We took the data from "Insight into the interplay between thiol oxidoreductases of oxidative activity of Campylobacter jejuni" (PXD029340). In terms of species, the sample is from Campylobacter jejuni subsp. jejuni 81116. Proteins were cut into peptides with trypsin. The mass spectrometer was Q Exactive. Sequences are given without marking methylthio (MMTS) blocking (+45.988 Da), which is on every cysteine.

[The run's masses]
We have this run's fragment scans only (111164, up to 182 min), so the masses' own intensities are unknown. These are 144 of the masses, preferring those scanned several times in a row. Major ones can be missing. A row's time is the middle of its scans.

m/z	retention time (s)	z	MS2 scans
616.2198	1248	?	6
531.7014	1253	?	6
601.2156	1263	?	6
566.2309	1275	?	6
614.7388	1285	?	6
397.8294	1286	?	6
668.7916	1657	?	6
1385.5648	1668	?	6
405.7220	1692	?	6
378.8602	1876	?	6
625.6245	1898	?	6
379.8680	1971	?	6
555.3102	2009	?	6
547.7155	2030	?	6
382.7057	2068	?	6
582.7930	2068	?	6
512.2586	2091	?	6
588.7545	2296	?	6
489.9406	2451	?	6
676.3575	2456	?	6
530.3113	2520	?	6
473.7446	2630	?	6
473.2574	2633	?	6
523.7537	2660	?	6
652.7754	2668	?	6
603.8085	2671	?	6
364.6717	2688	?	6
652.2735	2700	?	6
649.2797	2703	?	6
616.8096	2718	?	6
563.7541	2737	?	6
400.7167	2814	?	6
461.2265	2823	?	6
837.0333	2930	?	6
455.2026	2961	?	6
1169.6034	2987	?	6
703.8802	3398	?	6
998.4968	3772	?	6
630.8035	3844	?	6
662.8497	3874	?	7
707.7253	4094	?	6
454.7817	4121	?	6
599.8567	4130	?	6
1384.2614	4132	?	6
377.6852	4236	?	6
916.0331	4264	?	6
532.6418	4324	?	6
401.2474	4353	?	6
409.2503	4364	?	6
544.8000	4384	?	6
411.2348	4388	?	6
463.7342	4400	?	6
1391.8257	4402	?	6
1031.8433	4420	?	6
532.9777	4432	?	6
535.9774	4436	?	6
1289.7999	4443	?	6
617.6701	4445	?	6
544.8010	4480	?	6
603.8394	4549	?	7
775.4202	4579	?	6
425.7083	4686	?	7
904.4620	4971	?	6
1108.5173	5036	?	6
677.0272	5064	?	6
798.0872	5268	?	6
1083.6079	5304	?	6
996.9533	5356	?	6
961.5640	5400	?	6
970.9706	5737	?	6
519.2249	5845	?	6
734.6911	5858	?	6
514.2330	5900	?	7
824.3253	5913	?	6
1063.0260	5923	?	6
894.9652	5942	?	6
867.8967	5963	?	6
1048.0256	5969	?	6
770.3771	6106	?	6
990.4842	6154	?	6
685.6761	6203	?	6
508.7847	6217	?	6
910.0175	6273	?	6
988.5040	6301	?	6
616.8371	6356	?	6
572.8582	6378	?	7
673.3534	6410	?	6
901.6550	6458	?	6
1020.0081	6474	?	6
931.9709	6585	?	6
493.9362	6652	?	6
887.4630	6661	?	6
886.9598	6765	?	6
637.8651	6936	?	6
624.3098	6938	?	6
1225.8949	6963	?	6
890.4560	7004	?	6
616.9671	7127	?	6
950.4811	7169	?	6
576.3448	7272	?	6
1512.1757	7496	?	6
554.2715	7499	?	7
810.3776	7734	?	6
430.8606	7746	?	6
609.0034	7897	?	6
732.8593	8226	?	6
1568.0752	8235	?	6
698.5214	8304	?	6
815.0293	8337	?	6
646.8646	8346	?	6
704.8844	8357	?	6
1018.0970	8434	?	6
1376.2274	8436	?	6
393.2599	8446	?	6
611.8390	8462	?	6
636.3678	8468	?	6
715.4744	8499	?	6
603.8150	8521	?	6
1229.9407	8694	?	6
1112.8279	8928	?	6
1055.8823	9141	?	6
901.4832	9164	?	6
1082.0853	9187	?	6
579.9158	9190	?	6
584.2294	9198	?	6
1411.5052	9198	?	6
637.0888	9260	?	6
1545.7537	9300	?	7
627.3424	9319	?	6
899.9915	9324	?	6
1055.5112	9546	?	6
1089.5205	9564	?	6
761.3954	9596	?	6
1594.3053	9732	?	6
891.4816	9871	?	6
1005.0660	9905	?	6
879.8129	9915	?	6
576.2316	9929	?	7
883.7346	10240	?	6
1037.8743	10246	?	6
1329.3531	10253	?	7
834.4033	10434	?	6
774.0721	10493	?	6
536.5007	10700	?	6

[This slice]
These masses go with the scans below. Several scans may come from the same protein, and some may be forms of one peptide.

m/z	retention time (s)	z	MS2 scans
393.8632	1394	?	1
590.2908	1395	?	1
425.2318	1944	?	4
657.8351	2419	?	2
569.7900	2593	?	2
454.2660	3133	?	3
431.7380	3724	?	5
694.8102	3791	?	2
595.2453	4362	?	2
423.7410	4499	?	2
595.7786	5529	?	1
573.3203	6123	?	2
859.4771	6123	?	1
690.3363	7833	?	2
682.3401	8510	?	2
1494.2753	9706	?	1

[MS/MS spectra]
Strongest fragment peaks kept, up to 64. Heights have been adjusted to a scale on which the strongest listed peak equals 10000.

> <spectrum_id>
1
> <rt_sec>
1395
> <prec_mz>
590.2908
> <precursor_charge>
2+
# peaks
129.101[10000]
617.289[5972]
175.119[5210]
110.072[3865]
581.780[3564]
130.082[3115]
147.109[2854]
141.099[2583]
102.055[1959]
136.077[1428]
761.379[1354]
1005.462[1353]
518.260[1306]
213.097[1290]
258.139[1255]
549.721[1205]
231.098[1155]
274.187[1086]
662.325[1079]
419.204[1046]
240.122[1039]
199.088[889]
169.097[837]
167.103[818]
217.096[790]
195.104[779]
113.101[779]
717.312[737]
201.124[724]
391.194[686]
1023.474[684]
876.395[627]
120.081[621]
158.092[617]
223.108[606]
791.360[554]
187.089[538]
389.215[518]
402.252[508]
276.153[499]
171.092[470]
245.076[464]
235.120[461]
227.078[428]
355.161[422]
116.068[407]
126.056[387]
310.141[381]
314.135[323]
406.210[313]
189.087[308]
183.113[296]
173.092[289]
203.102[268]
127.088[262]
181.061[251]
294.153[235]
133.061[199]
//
Annotated peaks:
mz,ion
175.12,y1
389.22,y3
518.26,y4
761.38,y6
1023.47,y8
419.20,b3
662.33,b5
1005.46,b8
158.09,y1-NH3
581.78,p-NH3++
391.19,internal-FDK
102.06,Imm-E
120.08,Imm-F
Proposed sequence: RFDKDEVDR
Match probability: 0.99

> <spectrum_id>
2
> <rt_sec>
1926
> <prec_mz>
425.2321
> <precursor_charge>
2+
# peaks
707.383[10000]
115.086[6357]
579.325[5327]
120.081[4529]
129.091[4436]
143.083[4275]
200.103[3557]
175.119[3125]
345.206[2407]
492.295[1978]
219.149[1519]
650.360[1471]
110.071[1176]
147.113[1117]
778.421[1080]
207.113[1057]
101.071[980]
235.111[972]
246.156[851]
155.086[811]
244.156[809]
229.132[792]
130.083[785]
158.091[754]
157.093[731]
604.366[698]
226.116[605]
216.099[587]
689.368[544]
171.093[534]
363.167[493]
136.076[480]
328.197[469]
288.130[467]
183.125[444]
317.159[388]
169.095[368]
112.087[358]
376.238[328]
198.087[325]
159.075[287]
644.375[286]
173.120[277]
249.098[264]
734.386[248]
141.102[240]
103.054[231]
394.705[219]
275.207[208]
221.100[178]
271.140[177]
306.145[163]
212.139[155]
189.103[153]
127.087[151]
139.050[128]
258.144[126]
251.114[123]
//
Annotated peaks:
mz,ion
175.12,y1
246.16,y2
492.30,y4
579.33,y5
650.36,y6
707.38,y7
778.42,y8
143.08,b2
200.10,b3
271.14,b4
158.09,y1-NH3
229.13,y2-NH3
328.20,y3-NH3
689.37,y7-H2O
115.09,a2
159.08,internal-AS
198.09,internal-GAS-H2O
216.10,internal-GAS
306.15,internal-ASF
363.17,internal-GASF
112.09,Imm-R-NH3
120.08,Imm-F
Proposed sequence: AAGASFVAR
Match probability: 0.99

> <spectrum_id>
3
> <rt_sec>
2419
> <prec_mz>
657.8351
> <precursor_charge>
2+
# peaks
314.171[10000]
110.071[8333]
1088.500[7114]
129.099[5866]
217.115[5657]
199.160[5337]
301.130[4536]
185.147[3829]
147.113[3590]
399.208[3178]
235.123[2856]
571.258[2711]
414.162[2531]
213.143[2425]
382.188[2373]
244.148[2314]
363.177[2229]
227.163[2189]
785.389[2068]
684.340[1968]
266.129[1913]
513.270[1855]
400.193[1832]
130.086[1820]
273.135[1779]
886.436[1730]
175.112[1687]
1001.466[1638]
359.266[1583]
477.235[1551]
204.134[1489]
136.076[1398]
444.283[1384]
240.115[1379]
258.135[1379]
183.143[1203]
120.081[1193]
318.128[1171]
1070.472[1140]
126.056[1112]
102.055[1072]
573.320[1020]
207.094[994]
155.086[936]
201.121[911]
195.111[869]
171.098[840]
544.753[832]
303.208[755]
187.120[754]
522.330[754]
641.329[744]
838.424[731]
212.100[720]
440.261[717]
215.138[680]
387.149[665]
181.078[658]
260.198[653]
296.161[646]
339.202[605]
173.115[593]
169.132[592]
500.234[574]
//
Annotated peaks:
mz,ion
399.21,y3
571.26,y5
684.34,y6
785.39,y7
886.44,y8
1001.47,y9
1088.50,y10
544.75,y10++
382.19,y3-NH3
1070.47,y10-H2O
318.13,internal-DTT
110.07,Imm-H
Proposed sequence: ILSDTTIGDHSR
Match probability: 0.99

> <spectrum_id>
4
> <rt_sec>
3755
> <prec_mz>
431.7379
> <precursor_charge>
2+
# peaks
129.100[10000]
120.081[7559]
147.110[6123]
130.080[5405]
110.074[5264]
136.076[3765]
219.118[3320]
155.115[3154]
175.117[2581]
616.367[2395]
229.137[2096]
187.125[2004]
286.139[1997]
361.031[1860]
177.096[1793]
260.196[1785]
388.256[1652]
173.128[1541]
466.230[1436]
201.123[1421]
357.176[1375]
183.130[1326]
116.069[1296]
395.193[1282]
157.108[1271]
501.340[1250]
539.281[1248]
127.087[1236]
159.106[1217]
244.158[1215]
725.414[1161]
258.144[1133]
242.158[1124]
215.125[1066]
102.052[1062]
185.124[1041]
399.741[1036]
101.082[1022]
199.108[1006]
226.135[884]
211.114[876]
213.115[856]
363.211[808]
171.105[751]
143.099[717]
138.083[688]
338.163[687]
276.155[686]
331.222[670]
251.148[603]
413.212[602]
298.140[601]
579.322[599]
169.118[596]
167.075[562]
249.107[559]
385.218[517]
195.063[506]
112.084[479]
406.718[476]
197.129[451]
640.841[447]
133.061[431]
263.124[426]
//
Annotated peaks:
mz,ion
147.11,y1
260.20,y2
388.26,y4
501.34,y5
616.37,y6
298.14,b3-CH4SO
539.28,b6-CH4SO
219.12,a2
399.74,p-CH4SO++
Proposed sequence: M(+15.99)VDLGALK
Match probability: 0.99

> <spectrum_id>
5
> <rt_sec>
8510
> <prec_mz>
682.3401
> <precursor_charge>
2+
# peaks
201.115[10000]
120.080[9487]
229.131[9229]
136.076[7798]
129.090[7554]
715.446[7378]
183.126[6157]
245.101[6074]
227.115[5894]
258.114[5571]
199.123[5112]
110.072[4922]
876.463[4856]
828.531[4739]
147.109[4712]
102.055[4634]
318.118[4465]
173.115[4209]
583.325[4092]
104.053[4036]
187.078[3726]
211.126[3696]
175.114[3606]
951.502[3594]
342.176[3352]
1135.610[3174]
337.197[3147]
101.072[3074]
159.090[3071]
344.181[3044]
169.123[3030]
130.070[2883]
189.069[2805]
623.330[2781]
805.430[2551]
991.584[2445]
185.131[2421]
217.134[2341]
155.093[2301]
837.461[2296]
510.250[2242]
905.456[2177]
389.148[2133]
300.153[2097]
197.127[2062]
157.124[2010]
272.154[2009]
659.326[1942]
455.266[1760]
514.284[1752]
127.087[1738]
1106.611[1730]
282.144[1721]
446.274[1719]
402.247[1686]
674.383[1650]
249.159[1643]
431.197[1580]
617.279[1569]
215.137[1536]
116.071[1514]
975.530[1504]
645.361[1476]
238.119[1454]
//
Annotated peaks:
mz,ion
446.27,y3
674.38,y5
805.43,y6
876.46,y7
975.53,y8
189.07,b2
389.15,b4
102.06,Imm-E
104.05,Imm-M
159.09,Imm-W
Proposed sequence: MGEAVAMLDWIK
Match probability: 0.90

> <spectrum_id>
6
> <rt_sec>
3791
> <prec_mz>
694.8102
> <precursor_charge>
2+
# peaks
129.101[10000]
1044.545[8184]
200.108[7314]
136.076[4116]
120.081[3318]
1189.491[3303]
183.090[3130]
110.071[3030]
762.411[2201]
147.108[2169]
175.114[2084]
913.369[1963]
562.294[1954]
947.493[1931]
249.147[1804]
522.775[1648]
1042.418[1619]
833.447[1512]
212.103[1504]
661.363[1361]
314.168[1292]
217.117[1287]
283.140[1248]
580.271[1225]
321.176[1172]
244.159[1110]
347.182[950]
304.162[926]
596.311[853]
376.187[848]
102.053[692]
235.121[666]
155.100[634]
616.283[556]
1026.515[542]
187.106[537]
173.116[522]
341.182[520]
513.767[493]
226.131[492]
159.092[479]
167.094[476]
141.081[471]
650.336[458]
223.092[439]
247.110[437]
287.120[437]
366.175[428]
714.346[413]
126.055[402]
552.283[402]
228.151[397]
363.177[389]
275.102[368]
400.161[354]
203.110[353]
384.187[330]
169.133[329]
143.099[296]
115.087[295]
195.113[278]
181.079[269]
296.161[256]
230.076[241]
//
Annotated peaks:
mz,ion
304.16,y2
580.27,y4
913.37,y7
1042.42,y8
1189.49,y9
120.08,Imm-F
Proposed sequence: AKFESMDFEER
Match probability: 0.80
Could also be: other (prob. 0.20)

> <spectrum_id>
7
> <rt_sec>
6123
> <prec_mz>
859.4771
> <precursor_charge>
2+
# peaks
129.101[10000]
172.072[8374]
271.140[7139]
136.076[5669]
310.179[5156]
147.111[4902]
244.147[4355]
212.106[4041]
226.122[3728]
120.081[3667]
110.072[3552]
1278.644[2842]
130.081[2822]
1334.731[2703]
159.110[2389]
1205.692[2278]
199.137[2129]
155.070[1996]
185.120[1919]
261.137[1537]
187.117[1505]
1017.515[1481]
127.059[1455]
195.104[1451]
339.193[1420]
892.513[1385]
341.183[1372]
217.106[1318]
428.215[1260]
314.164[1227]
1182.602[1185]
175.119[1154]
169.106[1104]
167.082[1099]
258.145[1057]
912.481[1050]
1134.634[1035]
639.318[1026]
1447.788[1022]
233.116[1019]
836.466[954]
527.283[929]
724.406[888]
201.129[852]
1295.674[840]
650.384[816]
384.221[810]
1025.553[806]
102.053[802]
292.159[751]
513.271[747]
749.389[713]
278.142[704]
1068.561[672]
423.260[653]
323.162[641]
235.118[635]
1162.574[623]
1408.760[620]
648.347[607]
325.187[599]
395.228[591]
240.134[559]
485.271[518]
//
Annotated peaks:
mz,ion
147.11,y1
310.18,y2
423.26,y3
650.38,y5
892.51,y7
1134.63,y9
1205.69,y10
1334.73,y11
1447.79,y12
724.41,y12++
172.07,b2
271.14,b3
384.22,b4
513.27,b5
1068.56,b10
1182.60,b11
1295.67,b12
648.35,b12++
1408.76,b13
129.10,y1-H2O
1278.64,b12-NH3
485.27,a5
102.05,Imm-E
136.08,Imm-Y
Proposed sequence: GNVIEANKLENLIYK
Match probability: 0.99

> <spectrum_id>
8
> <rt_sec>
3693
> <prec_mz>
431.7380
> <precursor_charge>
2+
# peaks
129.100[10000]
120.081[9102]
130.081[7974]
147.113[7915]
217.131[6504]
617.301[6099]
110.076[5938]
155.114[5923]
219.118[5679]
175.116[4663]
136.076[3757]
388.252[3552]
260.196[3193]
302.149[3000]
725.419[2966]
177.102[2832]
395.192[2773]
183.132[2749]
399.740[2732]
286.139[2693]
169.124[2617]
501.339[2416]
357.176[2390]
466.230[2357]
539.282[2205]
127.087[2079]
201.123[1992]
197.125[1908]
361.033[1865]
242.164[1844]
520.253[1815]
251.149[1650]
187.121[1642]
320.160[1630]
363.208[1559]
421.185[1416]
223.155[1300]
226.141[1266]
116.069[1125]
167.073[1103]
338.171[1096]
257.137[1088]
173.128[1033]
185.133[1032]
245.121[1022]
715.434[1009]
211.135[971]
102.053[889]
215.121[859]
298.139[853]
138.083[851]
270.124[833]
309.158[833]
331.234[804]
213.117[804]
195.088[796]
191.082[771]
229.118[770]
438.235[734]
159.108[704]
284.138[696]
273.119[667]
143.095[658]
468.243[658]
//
The same precursor as scan 4. Recurring here: scan 4's y1, y2, y4 and y5.
Annotated peaks:
mz,ion
147.11,y1
260.20,y2
331.23,y3
388.25,y4
501.34,y5
715.43,y7
298.14,b3-CH4SO
468.24,b5-CH4SO
539.28,b6-CH4SO
219.12,a2
399.74,p-CH4SO++
Proposed sequence: M(+15.99)VDLGALK
Match probability: 0.99

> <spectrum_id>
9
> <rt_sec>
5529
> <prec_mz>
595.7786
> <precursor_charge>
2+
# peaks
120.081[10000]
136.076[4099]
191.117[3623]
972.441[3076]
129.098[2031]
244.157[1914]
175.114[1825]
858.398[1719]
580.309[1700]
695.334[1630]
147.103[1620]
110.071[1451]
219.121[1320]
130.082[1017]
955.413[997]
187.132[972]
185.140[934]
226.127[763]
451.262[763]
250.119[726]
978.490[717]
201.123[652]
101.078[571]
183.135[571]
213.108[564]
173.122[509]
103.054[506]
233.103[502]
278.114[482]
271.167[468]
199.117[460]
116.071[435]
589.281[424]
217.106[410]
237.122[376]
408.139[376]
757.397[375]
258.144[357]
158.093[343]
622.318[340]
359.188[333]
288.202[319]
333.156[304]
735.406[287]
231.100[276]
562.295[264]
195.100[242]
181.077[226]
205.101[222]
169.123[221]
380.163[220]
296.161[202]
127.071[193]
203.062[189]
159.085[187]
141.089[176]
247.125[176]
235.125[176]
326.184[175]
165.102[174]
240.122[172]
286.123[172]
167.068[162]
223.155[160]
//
Annotated peaks:
mz,ion
288.20,y2
451.26,y3
580.31,y4
695.33,y5
858.40,y6
972.44,y7
333.16,b3
158.09,y1-NH3
562.30,y4-H2O
955.41,y7-NH3
191.12,a2
250.12,internal-NY-CO
278.11,internal-NY
408.14,internal-YDE
120.08,Imm-F
136.08,Imm-Y
Proposed sequence: AFNYDEYLR
Match probability: 0.99

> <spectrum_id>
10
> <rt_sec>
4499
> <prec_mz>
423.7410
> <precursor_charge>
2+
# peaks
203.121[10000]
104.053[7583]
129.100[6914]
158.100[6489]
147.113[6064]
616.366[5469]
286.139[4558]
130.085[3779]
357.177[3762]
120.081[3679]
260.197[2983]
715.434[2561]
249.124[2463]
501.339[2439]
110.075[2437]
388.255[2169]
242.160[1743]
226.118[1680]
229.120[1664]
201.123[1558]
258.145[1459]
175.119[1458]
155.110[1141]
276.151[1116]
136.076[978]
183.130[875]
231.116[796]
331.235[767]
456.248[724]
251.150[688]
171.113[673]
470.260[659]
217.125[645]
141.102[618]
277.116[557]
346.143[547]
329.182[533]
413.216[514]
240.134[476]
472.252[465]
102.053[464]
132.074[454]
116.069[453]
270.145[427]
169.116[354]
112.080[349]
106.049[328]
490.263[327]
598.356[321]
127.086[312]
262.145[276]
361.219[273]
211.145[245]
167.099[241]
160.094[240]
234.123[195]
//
Against scan 4, the neutral mass is about 15.99 Da lighter. Shared peaks include scan 4's y1, y2, y4, y5 and y6.
Annotated peaks:
mz,ion
147.11,y1
260.20,y2
331.24,y3
388.26,y4
501.34,y5
616.37,y6
715.43,y7
231.12,b2
346.14,b3
129.10,y1-H2O
130.09,y1-NH3
598.36,y6-H2O
203.12,a2
171.11,internal-LG
201.12,internal-DL-CO
229.12,internal-DL
286.14,internal-DLG
357.18,internal-DLGA
104.05,Imm-M
Proposed sequence: MVDLGALK
Match probability: 0.99

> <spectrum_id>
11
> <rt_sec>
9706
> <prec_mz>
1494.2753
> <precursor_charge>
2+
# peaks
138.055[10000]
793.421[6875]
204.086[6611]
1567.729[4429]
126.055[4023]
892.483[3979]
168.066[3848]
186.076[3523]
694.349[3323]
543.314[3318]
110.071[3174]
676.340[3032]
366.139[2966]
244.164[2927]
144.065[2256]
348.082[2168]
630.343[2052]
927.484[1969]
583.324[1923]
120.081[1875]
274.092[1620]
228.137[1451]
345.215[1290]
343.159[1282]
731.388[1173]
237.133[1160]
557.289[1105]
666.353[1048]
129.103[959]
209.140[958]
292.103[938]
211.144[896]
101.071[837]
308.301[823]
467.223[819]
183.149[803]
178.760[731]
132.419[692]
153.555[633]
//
Annotated peaks:
mz,ion
244.16,y2
345.22,y3
543.31,y5
630.34,y6
731.39,y7
666.35,y13++
228.14,b2
343.16,b3
557.29,b5
694.35,b6
793.42,b7
892.48,b8
129.10,y1-H2O
676.34,b6-H2O
209.14,internal-HV-CO
237.13,internal-HV
467.22,internal-DLTH
101.07,Imm-Q
110.07,Imm-H
120.08,Imm-F
Proposed sequence: NIDLTHVVINNFIYGLTNSQTSPTTPK
Match probability: 0.90

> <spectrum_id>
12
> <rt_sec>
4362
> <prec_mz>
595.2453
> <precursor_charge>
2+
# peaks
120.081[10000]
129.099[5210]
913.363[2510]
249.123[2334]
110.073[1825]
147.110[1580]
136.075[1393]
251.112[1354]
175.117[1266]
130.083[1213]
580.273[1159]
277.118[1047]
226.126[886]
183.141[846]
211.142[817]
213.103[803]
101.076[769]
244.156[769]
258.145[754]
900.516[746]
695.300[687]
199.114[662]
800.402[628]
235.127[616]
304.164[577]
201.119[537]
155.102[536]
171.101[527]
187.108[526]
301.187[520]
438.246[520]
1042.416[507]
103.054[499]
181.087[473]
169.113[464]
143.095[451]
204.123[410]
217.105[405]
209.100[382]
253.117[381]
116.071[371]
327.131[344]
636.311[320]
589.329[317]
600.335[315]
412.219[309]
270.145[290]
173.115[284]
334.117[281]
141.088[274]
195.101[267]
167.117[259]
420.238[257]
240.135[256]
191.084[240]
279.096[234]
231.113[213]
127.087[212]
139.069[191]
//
Annotated peaks:
mz,ion
175.12,y1
304.16,y2
580.27,y4
695.30,y5
913.36,y7
1042.42,y8
277.12,b2
249.12,a2
120.08,Imm-F
Proposed sequence: FESMDFEER
Match probability: 0.99

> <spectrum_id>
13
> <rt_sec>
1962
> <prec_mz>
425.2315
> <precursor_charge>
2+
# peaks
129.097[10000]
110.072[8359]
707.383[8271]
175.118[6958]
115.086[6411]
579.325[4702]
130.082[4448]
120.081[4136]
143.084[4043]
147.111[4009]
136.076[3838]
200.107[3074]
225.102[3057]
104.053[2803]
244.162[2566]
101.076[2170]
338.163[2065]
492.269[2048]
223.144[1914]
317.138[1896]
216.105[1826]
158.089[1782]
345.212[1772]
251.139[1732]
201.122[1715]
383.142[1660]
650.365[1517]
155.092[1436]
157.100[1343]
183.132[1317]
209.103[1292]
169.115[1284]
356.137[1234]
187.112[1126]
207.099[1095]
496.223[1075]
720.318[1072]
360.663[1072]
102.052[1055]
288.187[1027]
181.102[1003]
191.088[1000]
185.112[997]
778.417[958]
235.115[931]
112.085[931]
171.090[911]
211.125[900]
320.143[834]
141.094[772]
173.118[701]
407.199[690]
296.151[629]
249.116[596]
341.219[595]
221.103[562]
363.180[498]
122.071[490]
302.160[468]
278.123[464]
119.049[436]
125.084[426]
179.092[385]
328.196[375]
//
The same precursor as scan 2. The peaks in common include that scan's b2, b3, y1, y5, y6, y7 and y8.
Annotated peaks:
mz,ion
175.12,y1
579.33,y5
650.37,y6
707.38,y7
778.42,y8
143.08,b2
200.11,b3
328.20,y3-NH3
115.09,a2
112.09,Imm-R-NH3
120.08,Imm-F
Proposed sequence: AAGASFVAR
Match probability: 0.95

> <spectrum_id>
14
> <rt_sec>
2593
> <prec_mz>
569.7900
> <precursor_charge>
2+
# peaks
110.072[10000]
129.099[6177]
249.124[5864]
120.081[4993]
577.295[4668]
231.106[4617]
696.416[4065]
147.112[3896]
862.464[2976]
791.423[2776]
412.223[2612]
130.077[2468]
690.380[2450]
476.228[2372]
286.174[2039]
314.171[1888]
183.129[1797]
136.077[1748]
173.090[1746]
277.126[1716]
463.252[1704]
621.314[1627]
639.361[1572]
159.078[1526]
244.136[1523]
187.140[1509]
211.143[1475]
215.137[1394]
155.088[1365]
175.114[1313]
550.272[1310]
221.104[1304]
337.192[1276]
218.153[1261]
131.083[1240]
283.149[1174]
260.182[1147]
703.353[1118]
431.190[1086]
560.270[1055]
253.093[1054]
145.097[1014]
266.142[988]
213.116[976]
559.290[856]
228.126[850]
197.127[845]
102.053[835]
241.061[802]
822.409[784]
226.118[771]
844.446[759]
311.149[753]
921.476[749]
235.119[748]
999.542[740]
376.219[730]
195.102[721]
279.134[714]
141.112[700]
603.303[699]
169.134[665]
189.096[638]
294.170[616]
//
Annotated peaks:
mz,ion
147.11,y1
218.15,y2
376.22,y4
463.25,y5
577.30,y6
690.38,y7
791.42,y8
862.46,y9
559.29,y6-H2O
560.27,y6-NH3
844.45,y9-H2O
431.19,b4-H2O
102.05,a1
249.12,a2
286.17,internal-ATI
120.08,Imm-F
Proposed sequence: EFATINSGTAK
Match probability: 0.99

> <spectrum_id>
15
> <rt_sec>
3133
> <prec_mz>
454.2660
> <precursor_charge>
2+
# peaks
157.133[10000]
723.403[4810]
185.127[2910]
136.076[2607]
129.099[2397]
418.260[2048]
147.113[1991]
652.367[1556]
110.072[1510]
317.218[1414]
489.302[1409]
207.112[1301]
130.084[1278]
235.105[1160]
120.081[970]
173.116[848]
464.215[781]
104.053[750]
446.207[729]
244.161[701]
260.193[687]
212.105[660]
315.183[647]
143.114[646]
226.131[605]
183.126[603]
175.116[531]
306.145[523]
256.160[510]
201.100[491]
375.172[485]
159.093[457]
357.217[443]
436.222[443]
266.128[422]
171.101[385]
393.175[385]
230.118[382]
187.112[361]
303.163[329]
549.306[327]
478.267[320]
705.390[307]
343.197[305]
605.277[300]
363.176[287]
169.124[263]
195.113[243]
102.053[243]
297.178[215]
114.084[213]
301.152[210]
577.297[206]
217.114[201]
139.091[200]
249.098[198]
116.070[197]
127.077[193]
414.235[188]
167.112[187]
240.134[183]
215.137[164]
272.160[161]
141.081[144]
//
Annotated peaks:
mz,ion
147.11,y1
260.19,y2
317.22,y3
418.26,y4
489.30,y5
652.37,y6
723.40,y7
185.13,b2
130.08,y1-NH3
705.39,y7-H2O
157.13,a2
272.16,internal-TGI
306.15,internal-AYA
343.20,internal-ATGI
393.18,internal-YATG
136.08,Imm-Y
Proposed sequence: AIAYATGIK
Match probability: 0.99

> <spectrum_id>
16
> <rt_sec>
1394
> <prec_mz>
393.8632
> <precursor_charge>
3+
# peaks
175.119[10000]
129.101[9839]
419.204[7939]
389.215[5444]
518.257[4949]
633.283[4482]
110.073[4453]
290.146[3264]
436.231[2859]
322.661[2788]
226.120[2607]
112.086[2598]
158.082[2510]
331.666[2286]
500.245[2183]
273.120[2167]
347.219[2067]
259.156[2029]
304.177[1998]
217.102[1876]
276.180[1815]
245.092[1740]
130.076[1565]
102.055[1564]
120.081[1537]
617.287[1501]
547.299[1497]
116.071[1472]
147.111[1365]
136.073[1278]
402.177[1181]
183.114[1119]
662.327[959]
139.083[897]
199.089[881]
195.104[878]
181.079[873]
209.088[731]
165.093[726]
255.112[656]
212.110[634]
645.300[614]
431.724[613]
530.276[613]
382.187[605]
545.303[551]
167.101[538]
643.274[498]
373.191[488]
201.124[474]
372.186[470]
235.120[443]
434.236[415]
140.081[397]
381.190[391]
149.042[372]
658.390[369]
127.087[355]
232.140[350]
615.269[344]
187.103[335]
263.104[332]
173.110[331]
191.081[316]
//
The same neutral mass as scan 1, at another charge and at about the same time. Shared peaks include scan 1's b3, b5, y1, y3 and y4.
Annotated peaks:
mz,ion
175.12,y1
290.15,y2
389.22,y3
518.26,y4
633.28,y5
381.19,y6++
304.18,b2
419.20,b3
547.30,b4
662.33,b5
331.67,b5++
273.12,y2-NH3
372.19,y3-NH3
500.25,y4-H2O
615.27,y5-H2O
402.18,b3-NH3
530.28,b4-NH3
645.30,b5-NH3
322.66,b5-H2O++
276.18,a2
263.10,internal-FD
102.06,Imm-E
112.09,Imm-R-NH3
120.08,Imm-F
Proposed sequence: RFDKDEVDR
Match probability: 0.99

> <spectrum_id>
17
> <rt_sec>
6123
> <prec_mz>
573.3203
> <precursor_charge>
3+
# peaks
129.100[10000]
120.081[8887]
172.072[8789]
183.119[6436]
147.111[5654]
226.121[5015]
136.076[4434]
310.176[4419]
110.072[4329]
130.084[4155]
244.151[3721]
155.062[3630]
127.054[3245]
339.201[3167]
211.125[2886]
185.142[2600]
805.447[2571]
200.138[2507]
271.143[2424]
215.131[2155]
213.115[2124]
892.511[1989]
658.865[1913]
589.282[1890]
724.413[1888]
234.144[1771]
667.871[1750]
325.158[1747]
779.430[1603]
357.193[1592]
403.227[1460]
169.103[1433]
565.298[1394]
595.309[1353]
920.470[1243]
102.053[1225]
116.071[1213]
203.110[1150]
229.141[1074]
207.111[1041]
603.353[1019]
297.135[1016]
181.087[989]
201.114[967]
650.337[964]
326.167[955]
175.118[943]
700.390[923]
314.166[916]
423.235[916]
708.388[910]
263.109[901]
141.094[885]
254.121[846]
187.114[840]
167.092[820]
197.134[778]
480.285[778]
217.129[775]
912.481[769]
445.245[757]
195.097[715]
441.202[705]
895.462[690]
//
Same neutral mass as scan 7, in a different charge state and at about the same time. The peaks in common include scan 7's b2, b3, y1, y2, y7 and y12++.
Annotated peaks:
mz,ion
147.11,y1
310.18,y2
779.43,y6
892.51,y7
603.35,y10++
667.87,y11++
724.41,y12++
172.07,b2
271.14,b3
130.08,y1-NH3
658.87,y11-H2O++
136.08,Imm-Y
Proposed sequence: GNVIEANKLENLIYK
Match probability: 0.99

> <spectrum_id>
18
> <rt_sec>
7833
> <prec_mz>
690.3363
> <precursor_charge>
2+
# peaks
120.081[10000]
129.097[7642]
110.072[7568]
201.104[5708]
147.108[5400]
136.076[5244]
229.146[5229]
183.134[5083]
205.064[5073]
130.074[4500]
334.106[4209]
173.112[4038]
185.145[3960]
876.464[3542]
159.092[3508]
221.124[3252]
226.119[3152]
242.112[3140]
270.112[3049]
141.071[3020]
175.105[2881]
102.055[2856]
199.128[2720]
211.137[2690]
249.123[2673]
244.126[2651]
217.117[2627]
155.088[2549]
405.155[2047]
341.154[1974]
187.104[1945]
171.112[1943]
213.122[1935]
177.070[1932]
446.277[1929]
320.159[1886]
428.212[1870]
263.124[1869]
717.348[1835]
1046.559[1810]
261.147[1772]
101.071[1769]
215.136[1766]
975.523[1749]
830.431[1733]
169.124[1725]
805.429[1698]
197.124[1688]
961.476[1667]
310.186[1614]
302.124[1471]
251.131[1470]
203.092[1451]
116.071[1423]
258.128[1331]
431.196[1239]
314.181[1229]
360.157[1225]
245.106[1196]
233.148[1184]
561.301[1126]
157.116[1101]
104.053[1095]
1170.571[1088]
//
Against scan 5, this peptide measures about 15.99 Da heavier. Shared peaks include that scan's y3, y6, y7 and y8. Shifted by that mass: scan 5's b2 to 205.06.
Annotated peaks:
mz,ion
446.28,y3
561.30,y4
805.43,y6
876.46,y7
975.52,y8
1046.56,y9
205.06,b2
334.11,b3
177.07,a2
102.06,Imm-E
104.05,Imm-M
159.09,Imm-W
Proposed sequence: M(+15.99)GEAVAMLDWIK
Match probability: 0.99
Likely also present: TFAVMIGEDIQR/2 at m/z 690.35, with b2 249.12, b3 320.16, y6 717.35, y7 830.43, y8 961.48

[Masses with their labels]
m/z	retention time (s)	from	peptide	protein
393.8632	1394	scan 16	RFDKDEVDR	lpxA
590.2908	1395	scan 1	RFDKDEVDR	lpxA
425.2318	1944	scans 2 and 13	AAGASFVAR	2-oxoglutarate ferredoxin oxidoreductase subunit beta (A0A3I4XDH6)
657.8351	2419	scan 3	ILSDTTIGDHSR	lpxA
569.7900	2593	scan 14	EFATINSGTAK	lpxA
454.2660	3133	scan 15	AIAYATGIK	2-oxoglutarate ferredoxin oxidoreductase subunit beta (A0A3I4XDH6)
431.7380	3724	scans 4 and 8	M(+15.99)VDLGALK	2-oxoglutarate ferredoxin oxidoreductase subunit beta (A0A3I4XDH6)
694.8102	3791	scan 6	AKFESMDFEER (uncertain)	2-oxoglutarate ferredoxin oxidoreductase subunit beta (A0A3I4XDH6), if the peptide is right
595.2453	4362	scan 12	FESMDFEER	2-oxoglutarate ferredoxin oxidoreductase subunit beta (A0A3I4XDH6)
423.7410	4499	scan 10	MVDLGALK	2-oxoglutarate ferredoxin oxidoreductase subunit beta (A0A3I4XDH6)
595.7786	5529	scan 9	AFNYDEYLR	2-oxoglutarate ferredoxin oxidoreductase subunit beta (A0A3I4XDH6)
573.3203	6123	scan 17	GNVIEANKLENLIYK	2-oxoglutarate ferredoxin oxidoreductase subunit beta (A0A3I4XDH6)
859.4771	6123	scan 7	GNVIEANKLENLIYK	2-oxoglutarate ferredoxin oxidoreductase subunit beta (A0A3I4XDH6)
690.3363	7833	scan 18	M(+15.99)GEAVAMLDWIK	2-oxoglutarate ferredoxin oxidoreductase subunit beta (A0A3I4XDH6)
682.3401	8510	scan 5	MGEAVAMLDWIK	2-oxoglutarate ferredoxin oxidoreductase subunit beta (A0A3I4XDH6)
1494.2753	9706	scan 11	NIDLTHVVINNFIYGLTNSQTSPTTPK	2-oxoglutarate ferredoxin oxidoreductase subunit beta (A0A3I4XDH6)

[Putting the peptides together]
- Scans 1, 3, 14 and 16: 3 peptides of Acyl-[acyl-carrier-protein]--UDP-N-acetylglucosamine O-acyltransferase (lpxA, A8FK63). These scans cover residues 46-57, 91-101 and 202-210 of its 263 residues.
- Scans 2, 4, 5, 7, 8, 9, 10, 11, 12, 13, 15, 17 and 18: 8 peptides of 2-oxoglutarate ferredoxin oxidoreductase subunit beta (GFF90_00940, A0A3I4XDH6). These scans cover residues 2-10, 73-81, 113-139, 163-186, 212-223, 232-240 and 274-281 of its 281 residues. Scan 6 may belong here too.